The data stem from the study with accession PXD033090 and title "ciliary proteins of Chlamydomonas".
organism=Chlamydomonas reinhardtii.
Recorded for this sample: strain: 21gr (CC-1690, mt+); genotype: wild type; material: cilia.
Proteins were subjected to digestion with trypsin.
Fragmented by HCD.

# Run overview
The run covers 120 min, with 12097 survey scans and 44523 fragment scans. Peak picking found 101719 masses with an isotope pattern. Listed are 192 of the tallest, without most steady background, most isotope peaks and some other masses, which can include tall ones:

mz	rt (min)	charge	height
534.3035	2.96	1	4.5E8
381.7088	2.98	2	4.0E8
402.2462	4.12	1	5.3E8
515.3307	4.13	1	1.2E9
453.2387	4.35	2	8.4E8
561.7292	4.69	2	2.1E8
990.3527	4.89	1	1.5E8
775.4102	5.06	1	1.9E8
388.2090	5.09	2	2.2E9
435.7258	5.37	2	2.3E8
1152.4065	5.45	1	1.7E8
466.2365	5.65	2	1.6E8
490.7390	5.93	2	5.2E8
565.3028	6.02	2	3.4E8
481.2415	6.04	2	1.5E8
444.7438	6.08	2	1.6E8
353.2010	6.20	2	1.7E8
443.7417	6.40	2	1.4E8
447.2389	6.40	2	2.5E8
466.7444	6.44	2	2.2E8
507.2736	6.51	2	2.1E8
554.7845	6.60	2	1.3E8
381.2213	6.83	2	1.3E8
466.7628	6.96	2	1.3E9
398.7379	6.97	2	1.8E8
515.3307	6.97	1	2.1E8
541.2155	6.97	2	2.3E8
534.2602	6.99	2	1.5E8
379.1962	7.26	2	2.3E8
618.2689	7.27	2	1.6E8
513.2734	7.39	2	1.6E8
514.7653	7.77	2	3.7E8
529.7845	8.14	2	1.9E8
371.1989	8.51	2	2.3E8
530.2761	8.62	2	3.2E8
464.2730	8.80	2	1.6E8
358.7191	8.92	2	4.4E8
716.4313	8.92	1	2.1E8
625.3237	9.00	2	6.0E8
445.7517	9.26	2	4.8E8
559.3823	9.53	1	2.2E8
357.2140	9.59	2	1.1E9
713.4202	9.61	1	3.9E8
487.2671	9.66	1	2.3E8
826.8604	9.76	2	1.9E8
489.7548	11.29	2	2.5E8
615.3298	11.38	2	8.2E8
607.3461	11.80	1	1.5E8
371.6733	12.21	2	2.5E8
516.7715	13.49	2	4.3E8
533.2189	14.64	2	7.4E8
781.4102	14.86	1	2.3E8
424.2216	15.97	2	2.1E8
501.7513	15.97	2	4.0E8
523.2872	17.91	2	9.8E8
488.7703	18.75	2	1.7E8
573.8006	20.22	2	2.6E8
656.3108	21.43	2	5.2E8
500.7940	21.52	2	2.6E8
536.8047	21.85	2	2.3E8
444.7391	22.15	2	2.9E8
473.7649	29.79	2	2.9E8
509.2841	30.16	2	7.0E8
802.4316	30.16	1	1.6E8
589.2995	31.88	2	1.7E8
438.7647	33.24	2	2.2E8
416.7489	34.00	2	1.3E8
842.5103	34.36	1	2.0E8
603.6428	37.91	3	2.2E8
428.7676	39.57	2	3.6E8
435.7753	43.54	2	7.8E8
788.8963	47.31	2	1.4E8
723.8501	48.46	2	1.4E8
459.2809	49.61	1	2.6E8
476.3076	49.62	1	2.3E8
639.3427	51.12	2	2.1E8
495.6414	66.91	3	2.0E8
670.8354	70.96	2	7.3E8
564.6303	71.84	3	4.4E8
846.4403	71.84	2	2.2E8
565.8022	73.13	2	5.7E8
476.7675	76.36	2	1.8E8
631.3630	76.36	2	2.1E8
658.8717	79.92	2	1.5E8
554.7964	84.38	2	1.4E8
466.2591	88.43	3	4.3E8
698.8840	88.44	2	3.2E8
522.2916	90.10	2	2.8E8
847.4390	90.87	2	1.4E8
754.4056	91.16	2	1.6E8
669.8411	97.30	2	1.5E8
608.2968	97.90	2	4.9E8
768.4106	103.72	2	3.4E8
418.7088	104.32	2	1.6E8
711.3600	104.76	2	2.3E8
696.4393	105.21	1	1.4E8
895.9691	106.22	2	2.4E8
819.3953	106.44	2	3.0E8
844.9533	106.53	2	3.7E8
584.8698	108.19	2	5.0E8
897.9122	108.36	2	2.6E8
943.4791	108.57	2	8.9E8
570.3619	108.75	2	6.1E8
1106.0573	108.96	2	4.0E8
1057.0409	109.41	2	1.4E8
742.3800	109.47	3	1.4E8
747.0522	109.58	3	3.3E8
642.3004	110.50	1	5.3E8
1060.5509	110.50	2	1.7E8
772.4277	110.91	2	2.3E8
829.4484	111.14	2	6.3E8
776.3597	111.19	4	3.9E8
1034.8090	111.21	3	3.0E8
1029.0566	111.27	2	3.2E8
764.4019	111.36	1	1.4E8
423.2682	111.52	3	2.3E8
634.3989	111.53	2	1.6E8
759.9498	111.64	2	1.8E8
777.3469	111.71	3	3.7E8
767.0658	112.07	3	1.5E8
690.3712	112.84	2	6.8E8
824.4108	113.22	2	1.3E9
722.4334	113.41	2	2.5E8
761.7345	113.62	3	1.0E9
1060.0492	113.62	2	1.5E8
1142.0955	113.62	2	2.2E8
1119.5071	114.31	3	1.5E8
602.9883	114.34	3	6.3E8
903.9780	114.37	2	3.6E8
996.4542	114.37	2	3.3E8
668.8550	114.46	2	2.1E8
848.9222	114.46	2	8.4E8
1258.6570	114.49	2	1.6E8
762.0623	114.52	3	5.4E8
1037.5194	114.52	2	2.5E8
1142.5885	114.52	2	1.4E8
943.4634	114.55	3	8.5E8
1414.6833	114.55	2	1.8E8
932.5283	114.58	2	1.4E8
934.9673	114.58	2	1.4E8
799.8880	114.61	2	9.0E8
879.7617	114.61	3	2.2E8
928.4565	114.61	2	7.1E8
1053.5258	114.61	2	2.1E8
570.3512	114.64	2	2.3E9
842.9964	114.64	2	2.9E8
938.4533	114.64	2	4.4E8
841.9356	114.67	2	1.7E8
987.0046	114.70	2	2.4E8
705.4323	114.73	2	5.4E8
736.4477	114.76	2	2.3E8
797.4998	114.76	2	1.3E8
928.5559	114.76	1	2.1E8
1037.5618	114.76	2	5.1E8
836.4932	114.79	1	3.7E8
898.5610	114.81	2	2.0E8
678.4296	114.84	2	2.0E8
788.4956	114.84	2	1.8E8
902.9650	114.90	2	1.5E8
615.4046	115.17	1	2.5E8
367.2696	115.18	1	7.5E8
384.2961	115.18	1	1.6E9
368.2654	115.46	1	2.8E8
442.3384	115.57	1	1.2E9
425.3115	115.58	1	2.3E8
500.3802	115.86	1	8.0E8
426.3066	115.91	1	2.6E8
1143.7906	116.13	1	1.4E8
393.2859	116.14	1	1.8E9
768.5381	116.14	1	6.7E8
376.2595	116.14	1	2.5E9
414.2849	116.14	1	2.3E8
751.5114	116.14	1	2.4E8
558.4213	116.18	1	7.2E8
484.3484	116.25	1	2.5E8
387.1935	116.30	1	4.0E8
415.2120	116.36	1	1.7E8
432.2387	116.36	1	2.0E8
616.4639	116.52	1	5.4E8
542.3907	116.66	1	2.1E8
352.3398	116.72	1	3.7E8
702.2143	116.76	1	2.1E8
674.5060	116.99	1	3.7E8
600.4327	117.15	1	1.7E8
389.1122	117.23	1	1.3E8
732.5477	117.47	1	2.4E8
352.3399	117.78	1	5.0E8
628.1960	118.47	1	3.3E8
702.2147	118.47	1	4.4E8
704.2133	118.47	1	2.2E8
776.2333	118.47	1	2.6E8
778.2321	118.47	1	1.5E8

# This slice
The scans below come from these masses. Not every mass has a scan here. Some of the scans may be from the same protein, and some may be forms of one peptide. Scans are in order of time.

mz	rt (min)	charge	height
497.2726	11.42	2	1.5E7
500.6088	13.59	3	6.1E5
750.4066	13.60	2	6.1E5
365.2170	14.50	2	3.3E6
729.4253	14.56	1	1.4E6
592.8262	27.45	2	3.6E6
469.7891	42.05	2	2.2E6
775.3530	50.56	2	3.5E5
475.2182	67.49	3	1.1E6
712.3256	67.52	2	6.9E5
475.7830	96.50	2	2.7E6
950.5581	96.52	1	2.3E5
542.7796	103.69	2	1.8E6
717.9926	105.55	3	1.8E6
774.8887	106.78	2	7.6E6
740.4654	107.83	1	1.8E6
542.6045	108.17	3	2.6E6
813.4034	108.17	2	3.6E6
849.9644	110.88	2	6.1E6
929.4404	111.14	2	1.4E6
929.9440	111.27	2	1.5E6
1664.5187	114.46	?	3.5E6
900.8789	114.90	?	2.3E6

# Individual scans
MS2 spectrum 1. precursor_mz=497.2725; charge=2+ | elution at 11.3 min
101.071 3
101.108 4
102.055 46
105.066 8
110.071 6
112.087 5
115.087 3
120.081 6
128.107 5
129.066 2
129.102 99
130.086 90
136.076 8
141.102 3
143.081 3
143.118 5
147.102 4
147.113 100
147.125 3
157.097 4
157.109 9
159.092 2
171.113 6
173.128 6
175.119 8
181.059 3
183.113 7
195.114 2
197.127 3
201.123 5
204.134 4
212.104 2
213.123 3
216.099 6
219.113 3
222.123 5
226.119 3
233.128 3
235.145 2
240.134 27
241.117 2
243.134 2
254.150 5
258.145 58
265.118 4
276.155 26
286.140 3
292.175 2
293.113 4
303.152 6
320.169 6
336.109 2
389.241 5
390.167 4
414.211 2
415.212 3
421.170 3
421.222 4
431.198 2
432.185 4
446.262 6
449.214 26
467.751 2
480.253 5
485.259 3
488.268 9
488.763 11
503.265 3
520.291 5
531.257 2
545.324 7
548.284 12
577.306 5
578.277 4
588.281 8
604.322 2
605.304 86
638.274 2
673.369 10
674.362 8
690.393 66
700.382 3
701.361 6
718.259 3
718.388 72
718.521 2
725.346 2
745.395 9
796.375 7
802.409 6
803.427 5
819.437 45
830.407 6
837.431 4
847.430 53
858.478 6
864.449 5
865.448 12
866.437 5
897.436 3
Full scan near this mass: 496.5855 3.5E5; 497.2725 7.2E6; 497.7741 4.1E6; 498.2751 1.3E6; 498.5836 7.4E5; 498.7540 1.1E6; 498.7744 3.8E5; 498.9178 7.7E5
Fragment matches:
147.11  y1
276.16  y2
389.24  y3
446.26  y4
545.32  y5
674.36  y6
837.43  y7
320.17  b2
449.21  b3
548.28  b4
605.30  b5
303.15  b5²⁺
718.39  b6
847.43  b7
129.10  y1-H2O
130.09  y1-NH3
258.15  y2-H2O
819.44  y7-H2O
431.20  b3-H2O
432.19  b3-NH3
531.26  b4-NH3
588.28  b5-NH3
700.38  b6-H2O
701.36  b6-NH3
830.41  b7-NH3
415.21  b7-H2O²⁺
292.18  a2
421.22  a3
520.29  a4
577.31  a5
690.39  a6
488.27  precursor-H2O²⁺
488.76  precursor-NH3²⁺
143.12  GL-CO internal
157.10  VG internal
171.11  GL internal
243.13  LE internal
265.12  YE-CO internal
286.14  EVG internal
293.11  YE internal
101.11  imm(K)
102.06  imm(E)
112.09  imm(R-NH3)
136.08  imm(Y)
Ranking:
  RYEVGLEK	99%
Protein: Dynein axonemal heavy chain 7 (CHLRE_05g244250v5, A0A2K3DSC5)

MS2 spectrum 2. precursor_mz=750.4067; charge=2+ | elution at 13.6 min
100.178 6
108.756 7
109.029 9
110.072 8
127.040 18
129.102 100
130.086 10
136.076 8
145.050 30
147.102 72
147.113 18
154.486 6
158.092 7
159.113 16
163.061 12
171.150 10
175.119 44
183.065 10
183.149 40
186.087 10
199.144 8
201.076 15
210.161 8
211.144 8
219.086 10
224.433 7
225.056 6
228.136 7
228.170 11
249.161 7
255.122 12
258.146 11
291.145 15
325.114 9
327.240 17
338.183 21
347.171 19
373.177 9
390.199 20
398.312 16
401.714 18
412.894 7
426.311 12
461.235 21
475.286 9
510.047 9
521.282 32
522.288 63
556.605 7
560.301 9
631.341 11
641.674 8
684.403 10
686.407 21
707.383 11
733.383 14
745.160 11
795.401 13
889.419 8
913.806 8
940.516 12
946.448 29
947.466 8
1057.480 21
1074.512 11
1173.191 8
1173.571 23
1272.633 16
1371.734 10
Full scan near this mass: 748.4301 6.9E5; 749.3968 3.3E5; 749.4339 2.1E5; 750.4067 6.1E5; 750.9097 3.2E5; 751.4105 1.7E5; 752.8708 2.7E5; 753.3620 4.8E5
Fragment matches:
147.11  y1
390.20  y3
461.24  y4
560.30  y5
631.34  y6
889.42  y8
946.45  y9
1074.51  y10
1173.57  y11
1272.63  y12
1371.73  y13
228.17  b2
327.24  b3
426.31  b4
940.52  b9
129.10  y1-H2O
130.09  y1-NH3
258.15  y2-H2O
373.18  y3-NH3
1057.48  y10-NH3
210.16  b2-H2O
211.14  b2-NH3
398.31  a4
Ranking:
  KVVVQGEEAVANEK	99%
Protein: Dynein axonemal heavy chain 7 (CHLRE_05g244250v5, A0A2K3DSC5)

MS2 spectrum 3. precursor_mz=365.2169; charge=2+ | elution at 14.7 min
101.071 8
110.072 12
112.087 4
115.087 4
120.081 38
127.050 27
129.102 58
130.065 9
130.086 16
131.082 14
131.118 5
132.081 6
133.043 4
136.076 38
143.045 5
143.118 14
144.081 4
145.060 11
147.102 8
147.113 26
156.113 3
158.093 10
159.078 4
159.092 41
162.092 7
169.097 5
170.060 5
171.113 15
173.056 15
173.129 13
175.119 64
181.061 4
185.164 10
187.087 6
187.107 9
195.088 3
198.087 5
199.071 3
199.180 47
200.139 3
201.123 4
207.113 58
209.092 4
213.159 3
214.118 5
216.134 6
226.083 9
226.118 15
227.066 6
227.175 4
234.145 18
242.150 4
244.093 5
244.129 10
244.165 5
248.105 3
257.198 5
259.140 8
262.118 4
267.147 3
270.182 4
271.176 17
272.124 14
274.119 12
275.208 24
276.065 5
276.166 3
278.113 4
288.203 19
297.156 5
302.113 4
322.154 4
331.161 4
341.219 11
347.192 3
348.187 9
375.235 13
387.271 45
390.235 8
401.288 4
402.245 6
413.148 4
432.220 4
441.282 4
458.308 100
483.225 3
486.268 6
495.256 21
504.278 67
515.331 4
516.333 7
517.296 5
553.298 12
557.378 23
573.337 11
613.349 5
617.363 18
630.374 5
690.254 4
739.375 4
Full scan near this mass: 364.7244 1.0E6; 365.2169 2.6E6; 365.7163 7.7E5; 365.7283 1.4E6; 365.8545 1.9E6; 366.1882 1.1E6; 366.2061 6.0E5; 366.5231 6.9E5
Fragment matches:
175.12  y1
288.20  y2
387.27  y3
458.31  y4
557.38  y5
173.06  b2
272.12  b3
158.09  y1-NH3
271.18  y2-NH3
441.28  y4-NH3
145.06  a2
244.13  a3
270.18  VAV internal
112.09  imm(R-NH3)
Ranking:
  GDVAVLR	98%
Protein: Dynein axonemal heavy chain 7 (CHLRE_05g244250v5, A0A2K3DSC5)

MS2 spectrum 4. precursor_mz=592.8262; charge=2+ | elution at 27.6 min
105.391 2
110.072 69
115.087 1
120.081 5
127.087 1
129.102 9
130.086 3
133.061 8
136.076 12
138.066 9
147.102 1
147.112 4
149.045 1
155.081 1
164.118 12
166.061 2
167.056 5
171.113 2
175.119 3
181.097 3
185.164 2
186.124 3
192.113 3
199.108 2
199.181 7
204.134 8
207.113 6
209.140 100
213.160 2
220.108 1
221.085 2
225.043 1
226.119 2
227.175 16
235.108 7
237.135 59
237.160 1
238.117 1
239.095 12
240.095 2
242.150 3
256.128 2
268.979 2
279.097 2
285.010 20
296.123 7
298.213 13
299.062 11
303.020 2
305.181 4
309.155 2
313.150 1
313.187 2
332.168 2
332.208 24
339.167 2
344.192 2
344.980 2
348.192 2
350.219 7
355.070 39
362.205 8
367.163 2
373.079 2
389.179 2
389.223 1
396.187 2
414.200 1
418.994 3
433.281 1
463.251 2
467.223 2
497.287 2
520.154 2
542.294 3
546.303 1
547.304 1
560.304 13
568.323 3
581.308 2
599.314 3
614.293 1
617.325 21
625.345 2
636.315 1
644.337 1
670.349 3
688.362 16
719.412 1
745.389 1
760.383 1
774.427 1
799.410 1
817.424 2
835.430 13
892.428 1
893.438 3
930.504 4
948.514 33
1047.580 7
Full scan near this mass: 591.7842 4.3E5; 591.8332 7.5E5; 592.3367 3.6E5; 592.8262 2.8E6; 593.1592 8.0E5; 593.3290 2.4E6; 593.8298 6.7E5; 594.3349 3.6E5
Fragment matches:
147.11  y1
204.13  y2
305.18  y3
362.21  y4
463.25  y5
560.30  y6
617.33  y7
688.36  y8
835.43  y9
948.51  y10
1047.58  y11
237.14  b2
350.22  b3
497.29  b4
568.32  b5
625.35  b6
129.10  y1-H2O
130.09  y1-NH3
186.12  y2-H2O
344.19  y4-H2O
542.29  y6-H2O
599.31  y7-H2O
670.35  y8-H2O
817.42  y9-H2O
930.50  y10-H2O
332.21  b3-H2O
209.14  a2
127.09  GP-CO internal
155.08  GP internal
171.11  PT-CO internal
181.10  PT-H2O internal
185.16  VL-CO internal
199.11  PT internal
213.16  VL internal
226.12  AGP internal
238.12  GPT-H2O internal
256.13  GPT internal
313.15  GPTG internal
414.20  PTGTG internal
110.07  imm(H)
120.08  imm(F)
Ranking:
  HVLFAGPTGTGK	99%
Protein: Dynein axonemal heavy chain 7 (CHLRE_05g244250v5, A0A2K3DSC5)

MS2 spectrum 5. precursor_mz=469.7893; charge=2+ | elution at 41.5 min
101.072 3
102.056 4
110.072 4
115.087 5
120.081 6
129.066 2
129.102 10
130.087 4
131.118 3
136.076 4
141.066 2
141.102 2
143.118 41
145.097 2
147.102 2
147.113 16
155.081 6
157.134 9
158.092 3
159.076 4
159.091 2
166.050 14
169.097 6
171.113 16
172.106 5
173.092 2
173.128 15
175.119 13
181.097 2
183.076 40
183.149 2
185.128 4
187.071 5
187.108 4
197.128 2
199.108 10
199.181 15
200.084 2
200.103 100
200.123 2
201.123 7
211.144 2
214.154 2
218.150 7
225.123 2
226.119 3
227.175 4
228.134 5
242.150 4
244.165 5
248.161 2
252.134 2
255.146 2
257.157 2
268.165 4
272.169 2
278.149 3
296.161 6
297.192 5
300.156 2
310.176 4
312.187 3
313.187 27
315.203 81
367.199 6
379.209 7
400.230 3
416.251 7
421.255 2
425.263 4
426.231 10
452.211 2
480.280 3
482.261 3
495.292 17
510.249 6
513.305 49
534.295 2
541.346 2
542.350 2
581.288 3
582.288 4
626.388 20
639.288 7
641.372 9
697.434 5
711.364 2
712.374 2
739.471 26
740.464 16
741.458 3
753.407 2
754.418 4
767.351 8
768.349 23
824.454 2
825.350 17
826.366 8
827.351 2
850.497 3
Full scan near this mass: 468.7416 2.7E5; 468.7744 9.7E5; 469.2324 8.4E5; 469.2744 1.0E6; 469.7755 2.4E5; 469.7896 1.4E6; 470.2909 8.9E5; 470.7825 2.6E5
Fragment matches:
147.11  y1
218.15  y2
315.20  y3
416.25  y4
513.31  y5
257.16  y5²⁺
626.39  y6
739.47  y7
200.10  b2
313.19  b3
129.10  y1-H2O
130.09  y1-NH3
201.12  y2-NH3
297.19  y3-H2O
495.29  y5-H2O
850.50  y8-NH3
425.26  y8-H2O²⁺
183.08  b2-NH3
296.16  b3-NH3
172.11  a2
141.10  PA-CO internal
169.10  PA internal
171.11  PT-CO internal
181.10  PT-H2O internal
183.15  LP-CO internal
199.11  PT internal
199.18  LL-CO internal
211.14  LP internal
214.15  QL-CO internal
227.18  LL internal
242.15  QL internal
367.20  PTPA internal
101.07  imm(Q)
Ranking:
  AQLLPTPAK	99%
Protein: Dynein axonemal heavy chain 7 (CHLRE_05g244250v5, A0A2K3DSC5)

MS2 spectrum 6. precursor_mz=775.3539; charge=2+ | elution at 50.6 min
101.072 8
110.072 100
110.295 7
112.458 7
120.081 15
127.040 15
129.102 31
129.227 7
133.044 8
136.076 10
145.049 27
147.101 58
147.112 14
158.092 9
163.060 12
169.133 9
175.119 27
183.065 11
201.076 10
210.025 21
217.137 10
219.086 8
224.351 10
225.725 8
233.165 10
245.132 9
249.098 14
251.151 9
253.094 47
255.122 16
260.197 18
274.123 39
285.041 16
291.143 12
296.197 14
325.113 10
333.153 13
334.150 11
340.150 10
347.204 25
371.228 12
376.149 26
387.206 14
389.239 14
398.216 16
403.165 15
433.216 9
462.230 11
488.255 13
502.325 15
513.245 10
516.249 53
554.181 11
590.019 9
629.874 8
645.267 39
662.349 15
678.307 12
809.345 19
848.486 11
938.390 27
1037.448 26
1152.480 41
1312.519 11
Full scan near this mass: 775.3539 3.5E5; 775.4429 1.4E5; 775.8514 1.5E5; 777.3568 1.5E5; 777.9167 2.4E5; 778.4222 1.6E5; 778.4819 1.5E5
Fragment matches:
175.12  y1
347.20  y3
462.23  y4
678.31  y6
809.35  y7
938.39  y8
1037.45  y9
1152.48  y10
645.27  y11²⁺
398.22  b3
513.25  b4
158.09  y1-NH3
233.17  a2
110.07  imm(H)
120.08  imm(F)
Ranking:
  FLHDVEMTDDATR	99%
Protein: Dynein axonemal heavy chain 7 (CHLRE_05g244250v5, A0A2K3DSC5)

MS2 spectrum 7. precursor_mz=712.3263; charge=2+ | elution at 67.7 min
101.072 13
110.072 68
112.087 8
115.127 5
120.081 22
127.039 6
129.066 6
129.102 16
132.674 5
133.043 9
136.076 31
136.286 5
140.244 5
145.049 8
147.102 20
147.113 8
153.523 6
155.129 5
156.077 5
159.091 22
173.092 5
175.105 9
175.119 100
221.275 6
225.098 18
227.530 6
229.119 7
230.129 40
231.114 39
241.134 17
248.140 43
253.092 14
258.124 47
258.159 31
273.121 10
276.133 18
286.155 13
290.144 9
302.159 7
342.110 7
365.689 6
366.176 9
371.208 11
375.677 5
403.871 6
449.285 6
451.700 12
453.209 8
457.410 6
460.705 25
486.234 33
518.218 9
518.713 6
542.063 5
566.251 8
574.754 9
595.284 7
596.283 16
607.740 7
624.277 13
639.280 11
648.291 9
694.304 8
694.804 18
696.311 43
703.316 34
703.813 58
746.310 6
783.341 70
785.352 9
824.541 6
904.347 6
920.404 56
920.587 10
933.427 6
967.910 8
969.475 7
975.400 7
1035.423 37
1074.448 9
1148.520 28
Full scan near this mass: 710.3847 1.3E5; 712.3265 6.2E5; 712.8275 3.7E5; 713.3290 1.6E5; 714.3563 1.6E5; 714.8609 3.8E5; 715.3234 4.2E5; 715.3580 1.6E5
Fragment matches:
175.12  y1
290.14  y2
453.21  y3
639.28  y4
696.31  y5
783.34  y6
920.40  y7
460.71  y7²⁺
1035.42  y8
518.22  y8²⁺
1148.52  y9
574.75  y9²⁺
648.29  y10²⁺
276.13  b2
785.35  b7
273.12  y2-NH3
451.70  y7-H2O²⁺
566.25  y9-NH3²⁺
258.12  b2-H2O
371.21  b3-H2O
486.23  b4-H2O
624.28  b5-NH3
101.07  a1
248.14  a2
703.32  precursor-H2O²⁺
703.81  precursor-NH3²⁺
225.10  HS internal
229.12  LD internal
253.09  DH internal
366.18  LDH internal
110.07  imm(H)
112.09  imm(R-NH3)
120.08  imm(F)
136.08  imm(Y)
159.09  imm(W)
Ranking:
  QFLDHSGWYDR	99%
Protein: Dynein axonemal heavy chain 7 (CHLRE_05g244250v5, A0A2K3DSC5)

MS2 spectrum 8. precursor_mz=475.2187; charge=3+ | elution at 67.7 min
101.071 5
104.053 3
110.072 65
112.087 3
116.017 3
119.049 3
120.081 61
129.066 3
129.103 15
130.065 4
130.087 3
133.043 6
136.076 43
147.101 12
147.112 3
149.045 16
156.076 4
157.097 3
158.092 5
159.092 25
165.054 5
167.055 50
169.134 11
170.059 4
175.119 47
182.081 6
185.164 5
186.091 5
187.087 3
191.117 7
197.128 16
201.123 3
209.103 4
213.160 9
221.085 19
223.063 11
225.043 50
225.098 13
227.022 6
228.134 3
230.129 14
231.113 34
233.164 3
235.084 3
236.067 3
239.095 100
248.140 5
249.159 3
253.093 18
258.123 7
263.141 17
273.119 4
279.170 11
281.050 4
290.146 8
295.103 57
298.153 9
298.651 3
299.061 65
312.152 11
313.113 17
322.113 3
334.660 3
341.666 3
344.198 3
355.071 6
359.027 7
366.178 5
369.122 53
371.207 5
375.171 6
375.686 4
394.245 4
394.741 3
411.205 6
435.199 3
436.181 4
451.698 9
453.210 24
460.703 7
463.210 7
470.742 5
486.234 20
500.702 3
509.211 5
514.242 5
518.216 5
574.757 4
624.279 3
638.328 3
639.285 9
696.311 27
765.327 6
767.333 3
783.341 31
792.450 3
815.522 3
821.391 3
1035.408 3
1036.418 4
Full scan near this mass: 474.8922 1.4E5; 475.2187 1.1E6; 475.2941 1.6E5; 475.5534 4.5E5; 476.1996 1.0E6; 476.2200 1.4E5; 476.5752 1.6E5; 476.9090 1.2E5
Same neutral mass as scan 7, at another charge and at about the same time. The peaks in common include scan 7's y2, y3, y4, y5, y6, y7²⁺, y8²⁺ and y9²⁺.
Fragment matches:
175.12  y1
290.15  y2
453.21  y3
639.29  y4
696.31  y5
783.34  y6
460.70  y7²⁺
518.22  y8²⁺
574.76  y9²⁺
158.09  y1-NH3
273.12  y2-NH3
435.20  y3-H2O
436.18  y3-NH3
765.33  y6-H2O
451.70  y7-H2O²⁺
509.21  y8-H2O²⁺
258.12  b2-H2O
371.21  b3-H2O
486.23  b4-H2O
624.28  b5-NH3
312.15  b5-H2O²⁺
101.07  a1
248.14  a2
366.18  LDH internal
110.07  imm(H)
112.09  imm(R-NH3)
120.08  imm(F)
136.08  imm(Y)
159.09  imm(W)
Ranking:
  QFLDHSGWYDR	99%
Protein: Dynein axonemal heavy chain 7 (CHLRE_05g244250v5, A0A2K3DSC5)

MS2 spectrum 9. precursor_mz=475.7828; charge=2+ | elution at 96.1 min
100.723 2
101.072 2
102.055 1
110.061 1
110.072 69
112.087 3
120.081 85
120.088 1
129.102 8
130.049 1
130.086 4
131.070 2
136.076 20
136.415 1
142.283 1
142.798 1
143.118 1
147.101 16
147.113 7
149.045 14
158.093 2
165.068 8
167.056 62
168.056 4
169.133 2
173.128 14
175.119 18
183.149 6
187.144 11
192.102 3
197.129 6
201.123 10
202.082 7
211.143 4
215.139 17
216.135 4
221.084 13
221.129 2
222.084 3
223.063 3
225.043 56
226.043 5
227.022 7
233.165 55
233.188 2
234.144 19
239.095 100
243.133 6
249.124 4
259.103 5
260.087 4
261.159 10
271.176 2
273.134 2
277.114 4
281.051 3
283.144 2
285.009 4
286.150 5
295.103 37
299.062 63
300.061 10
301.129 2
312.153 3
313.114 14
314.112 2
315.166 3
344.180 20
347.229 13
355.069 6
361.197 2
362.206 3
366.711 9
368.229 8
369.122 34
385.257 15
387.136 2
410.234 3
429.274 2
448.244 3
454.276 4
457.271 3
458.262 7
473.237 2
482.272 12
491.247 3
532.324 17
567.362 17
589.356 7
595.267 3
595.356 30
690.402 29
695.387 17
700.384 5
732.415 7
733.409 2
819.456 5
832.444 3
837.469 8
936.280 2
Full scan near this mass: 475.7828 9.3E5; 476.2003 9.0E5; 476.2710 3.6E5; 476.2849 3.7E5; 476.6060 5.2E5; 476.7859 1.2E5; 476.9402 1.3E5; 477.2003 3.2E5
Fragment matches:
147.11  y1
234.14  y2
347.23  y3
589.36  y5
690.40  y6
837.47  y7
261.16  b2
362.21  b3
129.10  y1-H2O
130.09  y1-NH3
216.14  y2-H2O
458.26  y4-H2O
819.46  y7-H2O
410.23  y7-H2O²⁺
233.17  a2
344.18  TIE internal
491.25  FTIE internal
102.06  imm(E)
120.08  imm(F)
Ranking:
  LFTIEISK	99%
Protein: Dynein axonemal heavy chain 7 (CHLRE_05g244250v5, A0A2K3DSC5)

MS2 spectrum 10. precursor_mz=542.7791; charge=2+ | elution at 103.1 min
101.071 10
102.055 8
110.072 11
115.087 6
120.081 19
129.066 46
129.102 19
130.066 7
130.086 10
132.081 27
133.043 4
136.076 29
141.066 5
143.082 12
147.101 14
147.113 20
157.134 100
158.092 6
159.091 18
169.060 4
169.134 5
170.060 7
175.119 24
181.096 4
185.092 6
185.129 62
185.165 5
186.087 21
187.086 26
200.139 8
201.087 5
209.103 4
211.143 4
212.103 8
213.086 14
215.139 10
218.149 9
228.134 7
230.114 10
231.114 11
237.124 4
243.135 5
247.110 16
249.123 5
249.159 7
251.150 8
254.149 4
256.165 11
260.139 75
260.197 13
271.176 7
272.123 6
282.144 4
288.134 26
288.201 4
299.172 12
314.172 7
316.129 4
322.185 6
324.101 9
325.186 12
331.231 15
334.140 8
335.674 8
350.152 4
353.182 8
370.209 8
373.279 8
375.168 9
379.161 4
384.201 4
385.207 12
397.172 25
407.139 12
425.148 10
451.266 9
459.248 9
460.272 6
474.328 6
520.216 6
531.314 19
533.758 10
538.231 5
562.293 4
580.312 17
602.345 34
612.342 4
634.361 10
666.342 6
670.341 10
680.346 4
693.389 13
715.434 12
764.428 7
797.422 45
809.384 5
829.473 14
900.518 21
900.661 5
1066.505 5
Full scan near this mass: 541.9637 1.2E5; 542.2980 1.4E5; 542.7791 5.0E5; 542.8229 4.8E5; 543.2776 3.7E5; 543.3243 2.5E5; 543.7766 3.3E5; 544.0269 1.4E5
Fragment matches:
147.11  y1
260.20  y2
373.28  y3
474.33  y4
634.36  y5
797.42  y6
288.13  b2
129.10  y1-H2O
130.09  y1-NH3
260.14  a2
375.17  C(+57.02)TL internal
407.14  YC(+57.02)T-H2O internal
425.15  YC(+57.02)T internal
538.23  YC(+57.02)TL internal
133.04  imm(C(cam))
136.08  imm(Y)
159.09  imm(W)
Ranking:
  TWYC(+57.02)TLLK	99%
Protein: Dynein axonemal heavy chain 7 (CHLRE_05g244250v5, A0A2K3DSC5)
Looks chimeric with: ALANLAAELAK, 2+, precursor 542.82. Ions: b2 185.13, y2 218.15, b3 256.17, y3 331.23, b4 370.21, y5 531.31, y7 715.43, y8 829.47, y9 900.52

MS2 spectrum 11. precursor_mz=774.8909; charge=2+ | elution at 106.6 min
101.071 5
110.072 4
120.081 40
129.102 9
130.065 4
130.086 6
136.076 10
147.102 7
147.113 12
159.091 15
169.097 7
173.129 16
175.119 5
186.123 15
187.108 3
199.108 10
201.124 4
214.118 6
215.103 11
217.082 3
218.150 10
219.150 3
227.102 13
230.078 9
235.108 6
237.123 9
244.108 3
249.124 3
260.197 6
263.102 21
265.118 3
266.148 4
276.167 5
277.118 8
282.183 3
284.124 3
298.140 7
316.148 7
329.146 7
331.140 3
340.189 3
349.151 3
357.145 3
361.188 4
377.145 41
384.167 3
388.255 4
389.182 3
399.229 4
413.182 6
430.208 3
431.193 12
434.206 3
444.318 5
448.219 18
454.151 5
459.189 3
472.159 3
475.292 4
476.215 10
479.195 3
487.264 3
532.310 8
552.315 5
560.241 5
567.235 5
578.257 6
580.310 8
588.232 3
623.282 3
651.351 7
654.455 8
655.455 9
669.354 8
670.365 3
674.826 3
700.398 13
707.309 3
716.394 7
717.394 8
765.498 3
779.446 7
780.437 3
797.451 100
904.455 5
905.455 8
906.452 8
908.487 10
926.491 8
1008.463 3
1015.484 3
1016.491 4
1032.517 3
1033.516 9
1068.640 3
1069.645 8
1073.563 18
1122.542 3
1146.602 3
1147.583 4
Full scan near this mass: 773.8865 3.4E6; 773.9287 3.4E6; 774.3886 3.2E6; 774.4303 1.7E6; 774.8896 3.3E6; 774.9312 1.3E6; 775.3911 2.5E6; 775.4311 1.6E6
Fragment matches:
147.11  y1
218.15  y2
388.26  y4
475.29  y5
532.31  y6
700.40  y8
797.45  y9
399.23  y9²⁺
926.49  y10
1073.56  y11
263.10  b2
377.15  b3
476.22  b4
623.28  b5
129.10  y1-H2O
130.09  y1-NH3
201.12  y2-NH3
779.45  y9-H2O
908.49  y10-H2O
459.19  b4-NH3
235.11  a2
349.15  a3
448.22  a4
169.10  PA internal
186.12  NV-CO internal
199.11  EP-CO internal
214.12  NV internal
227.10  EP internal
230.08  DN internal
249.12  FE-CO internal
266.15  PPA internal
277.12  FE internal
329.15  DNV internal
361.19  NVF internal
120.08  imm(F)
Ranking:
  FDNVFEPPAGSGLAK	99%
Protein: Dynein axonemal heavy chain 7 (CHLRE_05g244250v5, A0A2K3DSC5)
Looks chimeric with: WGSAIQGMPLTETR, 2+, precursor 773.89. Ions: y1 175.12, b2 244.11, y2 276.17, b3 331.14, y6 716.39, y8 904.46, y9 1032.52

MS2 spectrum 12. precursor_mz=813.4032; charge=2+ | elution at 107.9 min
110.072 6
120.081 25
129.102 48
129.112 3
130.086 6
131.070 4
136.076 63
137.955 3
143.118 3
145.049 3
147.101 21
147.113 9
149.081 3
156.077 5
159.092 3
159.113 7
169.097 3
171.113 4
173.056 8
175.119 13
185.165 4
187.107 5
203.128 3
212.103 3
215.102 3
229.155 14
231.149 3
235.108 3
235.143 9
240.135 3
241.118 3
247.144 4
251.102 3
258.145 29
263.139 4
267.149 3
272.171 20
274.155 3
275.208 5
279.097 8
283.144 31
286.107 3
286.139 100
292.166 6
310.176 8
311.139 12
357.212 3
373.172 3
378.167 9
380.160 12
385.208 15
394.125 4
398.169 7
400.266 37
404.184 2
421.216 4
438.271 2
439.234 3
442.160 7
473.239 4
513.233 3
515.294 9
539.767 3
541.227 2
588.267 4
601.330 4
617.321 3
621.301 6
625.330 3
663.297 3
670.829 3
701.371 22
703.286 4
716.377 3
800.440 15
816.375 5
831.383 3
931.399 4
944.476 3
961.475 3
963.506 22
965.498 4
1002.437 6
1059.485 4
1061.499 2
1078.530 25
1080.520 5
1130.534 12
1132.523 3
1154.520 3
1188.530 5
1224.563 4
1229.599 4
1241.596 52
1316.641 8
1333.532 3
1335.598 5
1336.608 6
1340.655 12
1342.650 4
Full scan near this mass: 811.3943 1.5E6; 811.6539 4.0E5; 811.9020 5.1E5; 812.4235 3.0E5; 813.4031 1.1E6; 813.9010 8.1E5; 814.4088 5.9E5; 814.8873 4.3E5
Fragment matches:
175.12  y1
272.17  y2
400.27  y3
515.29  y4
701.37  y5
800.44  y6
963.51  y7
1078.53  y8
539.77  y8²⁺
1241.60  y9
621.30  y9²⁺
1340.66  y10
670.83  y10²⁺
173.06  b2
286.14  b3
385.21  b4
663.30  b6
1061.50  y8-NH3
1224.56  y9-NH3
1336.61  b11-H2O
258.15  a3
357.21  a4
143.12  GL-CO internal
171.11  GL internal
235.14  VY-CO internal
251.10  YD-CO internal
263.14  VY internal
279.10  YD internal
378.17  VYD internal
442.16  YDY internal
541.23  VYDY internal
129.11  imm(R)
136.08  imm(Y)
159.09  imm(W)
Ranking:
  DGLVYDYVWDKPR	99%
Protein: Dynein axonemal heavy chain 7 (CHLRE_05g244250v5, A0A2K3DSC5)
Looks chimeric with: KYFSVADIDDYYK, 2+, precursor 813.89. Ions: y1 147.11, b2 292.17, y2 310.18, b3 439.23, y3 473.24, y4 588.27, b5 625.33, y6 816.38, y7 931.40, y8 1002.44

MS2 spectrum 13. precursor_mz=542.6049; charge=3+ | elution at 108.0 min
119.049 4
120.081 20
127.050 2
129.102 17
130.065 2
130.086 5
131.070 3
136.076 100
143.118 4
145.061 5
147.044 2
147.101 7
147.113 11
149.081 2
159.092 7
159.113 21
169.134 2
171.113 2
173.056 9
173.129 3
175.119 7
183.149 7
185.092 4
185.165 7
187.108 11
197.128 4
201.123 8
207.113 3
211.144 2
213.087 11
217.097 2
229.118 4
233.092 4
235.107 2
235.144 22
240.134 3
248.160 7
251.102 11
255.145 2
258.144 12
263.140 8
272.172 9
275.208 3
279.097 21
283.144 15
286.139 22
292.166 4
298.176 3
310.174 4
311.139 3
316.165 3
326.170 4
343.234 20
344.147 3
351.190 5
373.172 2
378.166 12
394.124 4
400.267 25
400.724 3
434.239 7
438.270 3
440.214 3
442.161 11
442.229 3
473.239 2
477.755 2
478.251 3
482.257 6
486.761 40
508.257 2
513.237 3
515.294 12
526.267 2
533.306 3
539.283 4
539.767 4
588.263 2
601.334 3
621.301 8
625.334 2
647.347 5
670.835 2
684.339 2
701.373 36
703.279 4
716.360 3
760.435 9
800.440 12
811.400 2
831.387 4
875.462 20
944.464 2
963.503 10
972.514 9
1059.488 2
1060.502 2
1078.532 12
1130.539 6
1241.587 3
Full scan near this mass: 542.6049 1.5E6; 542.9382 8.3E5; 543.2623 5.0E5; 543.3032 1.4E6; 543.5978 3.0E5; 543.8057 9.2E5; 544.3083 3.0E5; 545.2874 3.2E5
The same neutral mass as scan 12, in a different charge state and at about the same time. The peaks in common include that scan's y5, y6, y7, y8, y8²⁺, y9, y9²⁺ and y10²⁺.
Fragment matches:
175.12  y1
272.17  y2
400.27  y3
515.29  y4
701.37  y5
351.19  y5²⁺
800.44  y6
400.72  y6²⁺
963.50  y7
482.26  y7²⁺
1078.53  y8
539.77  y8²⁺
1241.59  y9
621.30  y9²⁺
670.84  y10²⁺
173.06  b2
286.14  b3
255.15  y2-NH3
684.34  y5-NH3
145.06  a2
258.14  a3
378.17  VYD internal
442.16  YDY internal
136.08  imm(Y)
159.09  imm(W)
Ranking:
  DGLVYDYVWDKPR	99%
Protein: Dynein axonemal heavy chain 7 (CHLRE_05g244250v5, A0A2K3DSC5)
Looks chimeric with: KYFSVADIDDYYK, 3+, precursor 542.93. Ions: y1 147.11, b2 292.17, y2 310.17, y3 473.24, b4 526.27, y4 588.26, b5 625.33, b7 811.40

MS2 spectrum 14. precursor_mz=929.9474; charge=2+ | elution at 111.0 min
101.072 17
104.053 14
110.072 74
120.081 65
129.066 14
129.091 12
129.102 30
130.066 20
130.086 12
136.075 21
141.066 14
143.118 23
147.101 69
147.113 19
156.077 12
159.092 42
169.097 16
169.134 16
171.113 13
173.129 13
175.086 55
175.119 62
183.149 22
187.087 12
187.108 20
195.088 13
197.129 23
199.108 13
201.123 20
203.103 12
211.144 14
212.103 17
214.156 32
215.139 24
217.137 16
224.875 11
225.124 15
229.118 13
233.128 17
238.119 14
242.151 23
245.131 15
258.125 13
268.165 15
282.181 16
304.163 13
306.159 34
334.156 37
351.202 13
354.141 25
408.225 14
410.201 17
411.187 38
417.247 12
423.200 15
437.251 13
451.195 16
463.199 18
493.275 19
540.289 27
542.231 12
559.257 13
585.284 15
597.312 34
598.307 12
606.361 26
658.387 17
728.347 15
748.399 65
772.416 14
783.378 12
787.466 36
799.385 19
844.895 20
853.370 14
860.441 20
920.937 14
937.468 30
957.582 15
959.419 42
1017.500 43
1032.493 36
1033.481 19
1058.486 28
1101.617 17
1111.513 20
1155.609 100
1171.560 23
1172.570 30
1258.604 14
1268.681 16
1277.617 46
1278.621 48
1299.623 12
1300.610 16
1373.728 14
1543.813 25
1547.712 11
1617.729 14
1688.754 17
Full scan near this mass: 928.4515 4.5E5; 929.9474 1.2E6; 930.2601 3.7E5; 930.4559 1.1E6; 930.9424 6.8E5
Fragment matches:
175.12  y1
540.29  y6
597.31  y7
728.35  y8
799.39  y9
959.42  y10
1058.49  y11
1171.56  y12
1299.62  y13
242.15  b2
559.26  b5
225.12  b2-NH3
410.20  b4-H2O
411.19  b4-NH3
542.23  b5-NH3
783.38  b7-NH3
1300.61  b12-H2O
101.07  a1
214.16  a2
920.94  precursor-NH3²⁺
212.10  PGG internal
104.05  imm(M)
1172.57  y12 M+1
Ranking:
  QLADMQLVC(+57.02)AMGPPGGGR selected as M+1	99%
Protein: Dynein axonemal heavy chain 7 (CHLRE_05g244250v5, A0A2K3DSC5)

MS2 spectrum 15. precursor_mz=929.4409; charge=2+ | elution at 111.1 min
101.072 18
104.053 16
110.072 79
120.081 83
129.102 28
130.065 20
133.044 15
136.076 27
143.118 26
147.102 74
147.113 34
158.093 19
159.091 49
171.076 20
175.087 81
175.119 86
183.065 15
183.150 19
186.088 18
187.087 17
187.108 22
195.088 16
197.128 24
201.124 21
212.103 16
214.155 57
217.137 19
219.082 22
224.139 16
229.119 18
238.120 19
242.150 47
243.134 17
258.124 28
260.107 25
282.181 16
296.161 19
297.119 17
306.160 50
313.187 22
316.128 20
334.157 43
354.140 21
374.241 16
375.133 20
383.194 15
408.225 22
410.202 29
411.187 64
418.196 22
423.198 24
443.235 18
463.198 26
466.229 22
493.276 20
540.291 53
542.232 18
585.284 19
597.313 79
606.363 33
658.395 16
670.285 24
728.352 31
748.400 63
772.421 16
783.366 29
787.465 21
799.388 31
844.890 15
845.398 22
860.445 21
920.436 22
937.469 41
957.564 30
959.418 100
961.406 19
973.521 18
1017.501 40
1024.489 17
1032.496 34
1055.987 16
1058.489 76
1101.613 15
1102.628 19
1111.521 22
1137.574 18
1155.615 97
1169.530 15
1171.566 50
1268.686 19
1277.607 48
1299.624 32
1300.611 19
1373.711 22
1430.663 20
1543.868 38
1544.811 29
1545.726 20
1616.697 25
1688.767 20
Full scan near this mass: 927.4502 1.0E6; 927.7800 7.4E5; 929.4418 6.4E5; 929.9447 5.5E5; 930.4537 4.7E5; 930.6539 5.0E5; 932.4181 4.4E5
Fragment matches:
175.12  y1
443.24  y5
540.29  y6
597.31  y7
728.35  y8
799.39  y9
959.42  y10
1058.49  y11
1171.57  y12
1299.62  y13
1430.66  y14
242.15  b2
313.19  b3
158.09  y1-NH3
224.14  b2-H2O
296.16  b3-NH3
410.20  b4-H2O
411.19  b4-NH3
542.23  b5-NH3
670.29  b6-NH3
783.37  b7-NH3
101.07  a1
214.16  a2
920.44  precursor-H2O²⁺
212.10  PGG internal
260.11  AMG internal
375.13  DMQ internal
104.05  imm(M)
133.04  imm(C(cam))
Ranking:
  QLADMQLVC(+57.02)AMGPPGGGR	99%
Protein: Dynein axonemal heavy chain 7 (CHLRE_05g244250v5, A0A2K3DSC5)

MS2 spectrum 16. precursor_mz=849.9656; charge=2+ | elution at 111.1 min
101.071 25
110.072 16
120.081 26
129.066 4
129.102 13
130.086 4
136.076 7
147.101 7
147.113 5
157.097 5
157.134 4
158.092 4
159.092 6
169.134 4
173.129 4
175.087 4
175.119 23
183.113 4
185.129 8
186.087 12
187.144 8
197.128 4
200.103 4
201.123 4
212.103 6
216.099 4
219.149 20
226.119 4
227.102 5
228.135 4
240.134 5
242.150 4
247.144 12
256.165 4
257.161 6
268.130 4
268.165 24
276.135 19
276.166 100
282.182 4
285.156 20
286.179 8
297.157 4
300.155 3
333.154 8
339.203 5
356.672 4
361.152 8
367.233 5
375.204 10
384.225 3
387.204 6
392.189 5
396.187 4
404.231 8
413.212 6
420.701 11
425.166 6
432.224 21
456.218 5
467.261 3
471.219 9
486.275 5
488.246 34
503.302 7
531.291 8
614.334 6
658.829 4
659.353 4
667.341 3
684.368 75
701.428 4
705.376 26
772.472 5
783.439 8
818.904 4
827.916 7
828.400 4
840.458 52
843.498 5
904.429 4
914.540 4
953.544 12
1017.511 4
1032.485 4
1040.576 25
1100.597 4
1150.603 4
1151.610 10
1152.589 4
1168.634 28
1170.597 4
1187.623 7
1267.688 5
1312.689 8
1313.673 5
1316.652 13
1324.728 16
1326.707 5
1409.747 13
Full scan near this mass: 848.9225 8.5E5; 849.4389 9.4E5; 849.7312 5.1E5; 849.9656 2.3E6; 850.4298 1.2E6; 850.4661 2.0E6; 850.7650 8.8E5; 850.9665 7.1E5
Fragment matches:
175.12  y1
276.17  y2
488.25  y4
684.37  y6
783.44  y7
840.46  y8
953.54  y9
1040.58  y10
1168.63  y11
1267.69  y12
1324.73  y13
247.14  b2
375.20  b3
432.22  b4
531.29  b5
659.35  b6
158.09  y1-NH3
471.22  y4-NH3
667.34  y6-NH3
1151.61  y11-NH3
219.15  a2
404.23  a4
129.10  GV-CO internal
157.10  GV internal
169.13  VP-CO internal
173.13  SI-CO internal
183.11  SI-H2O internal
186.09  QG internal
197.13  VP internal
201.12  SI internal
216.10  QS internal
228.14  VQ internal
276.14  FQ internal
285.16  QGV internal
333.15  FQG internal
367.23  IGVP internal
413.21  QGVQ internal
101.07  imm(Q)
120.08  imm(F)
Ranking:
  VFQGVQSIGVPVPDTR	99%
Protein: Dynein axonemal heavy chain 7 (CHLRE_05g244250v5, A0A2K3DSC5)

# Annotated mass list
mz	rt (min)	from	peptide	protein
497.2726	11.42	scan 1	RYEVGLEK	Dynein axonemal heavy chain 7 (A0A2K3DSC5)
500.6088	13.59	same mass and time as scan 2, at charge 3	KVVVQGEEAVANEK	Dynein axonemal heavy chain 7 (A0A2K3DSC5)
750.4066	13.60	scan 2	KVVVQGEEAVANEK	Dynein axonemal heavy chain 7 (A0A2K3DSC5)
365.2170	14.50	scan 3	GDVAVLR	Dynein axonemal heavy chain 7 (A0A2K3DSC5)
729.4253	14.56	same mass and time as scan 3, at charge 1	GDVAVLR	Dynein axonemal heavy chain 7 (A0A2K3DSC5)
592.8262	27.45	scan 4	HVLFAGPTGTGK	Dynein axonemal heavy chain 7 (A0A2K3DSC5)
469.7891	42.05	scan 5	AQLLPTPAK	Dynein axonemal heavy chain 7 (A0A2K3DSC5)
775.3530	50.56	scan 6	FLHDVEMTDDATR	Dynein axonemal heavy chain 7 (A0A2K3DSC5)
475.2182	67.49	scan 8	QFLDHSGWYDR	Dynein axonemal heavy chain 7 (A0A2K3DSC5)
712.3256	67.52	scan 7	QFLDHSGWYDR	Dynein axonemal heavy chain 7 (A0A2K3DSC5)
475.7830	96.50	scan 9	LFTIEISK	Dynein axonemal heavy chain 7 (A0A2K3DSC5)
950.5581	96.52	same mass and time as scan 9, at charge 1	LFTIEISK	Dynein axonemal heavy chain 7 (A0A2K3DSC5)
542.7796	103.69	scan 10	TWYC(+57.02)TLLK	Dynein axonemal heavy chain 7 (A0A2K3DSC5)
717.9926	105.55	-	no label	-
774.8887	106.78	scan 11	FDNVFEPPAGSGLAK	Dynein axonemal heavy chain 7 (A0A2K3DSC5)
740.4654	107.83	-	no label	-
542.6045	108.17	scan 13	DGLVYDYVWDKPR	Dynein axonemal heavy chain 7 (A0A2K3DSC5)
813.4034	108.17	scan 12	DGLVYDYVWDKPR	Dynein axonemal heavy chain 7 (A0A2K3DSC5)
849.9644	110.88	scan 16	VFQGVQSIGVPVPDTR	Dynein axonemal heavy chain 7 (A0A2K3DSC5)
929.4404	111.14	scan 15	QLADMQLVC(+57.02)AMGPPGGGR	Dynein axonemal heavy chain 7 (A0A2K3DSC5)
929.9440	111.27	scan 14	QLADMQLVC(+57.02)AMGPPGGGR selected as M+1	Dynein axonemal heavy chain 7 (A0A2K3DSC5)
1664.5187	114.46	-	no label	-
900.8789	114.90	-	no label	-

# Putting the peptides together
- Scans 1, 2, 3, 4, 5, 6, 7, 8, 9, 10, 11, 12, 13, 14, 15 and 16: 13 peptides of Dynein axonemal heavy chain 7 (CHLRE_05g244250v5, A0A2K3DSC5). These scans cover residues 2192-2204, 2255-2266, 2348-2358, 2365-2382, 2447-2455, 2468-2483, 2508-2515, 2526-2547, 2643-2650, 2793-2805, 2865-2872 and 2919-2932 of its 4309 residues.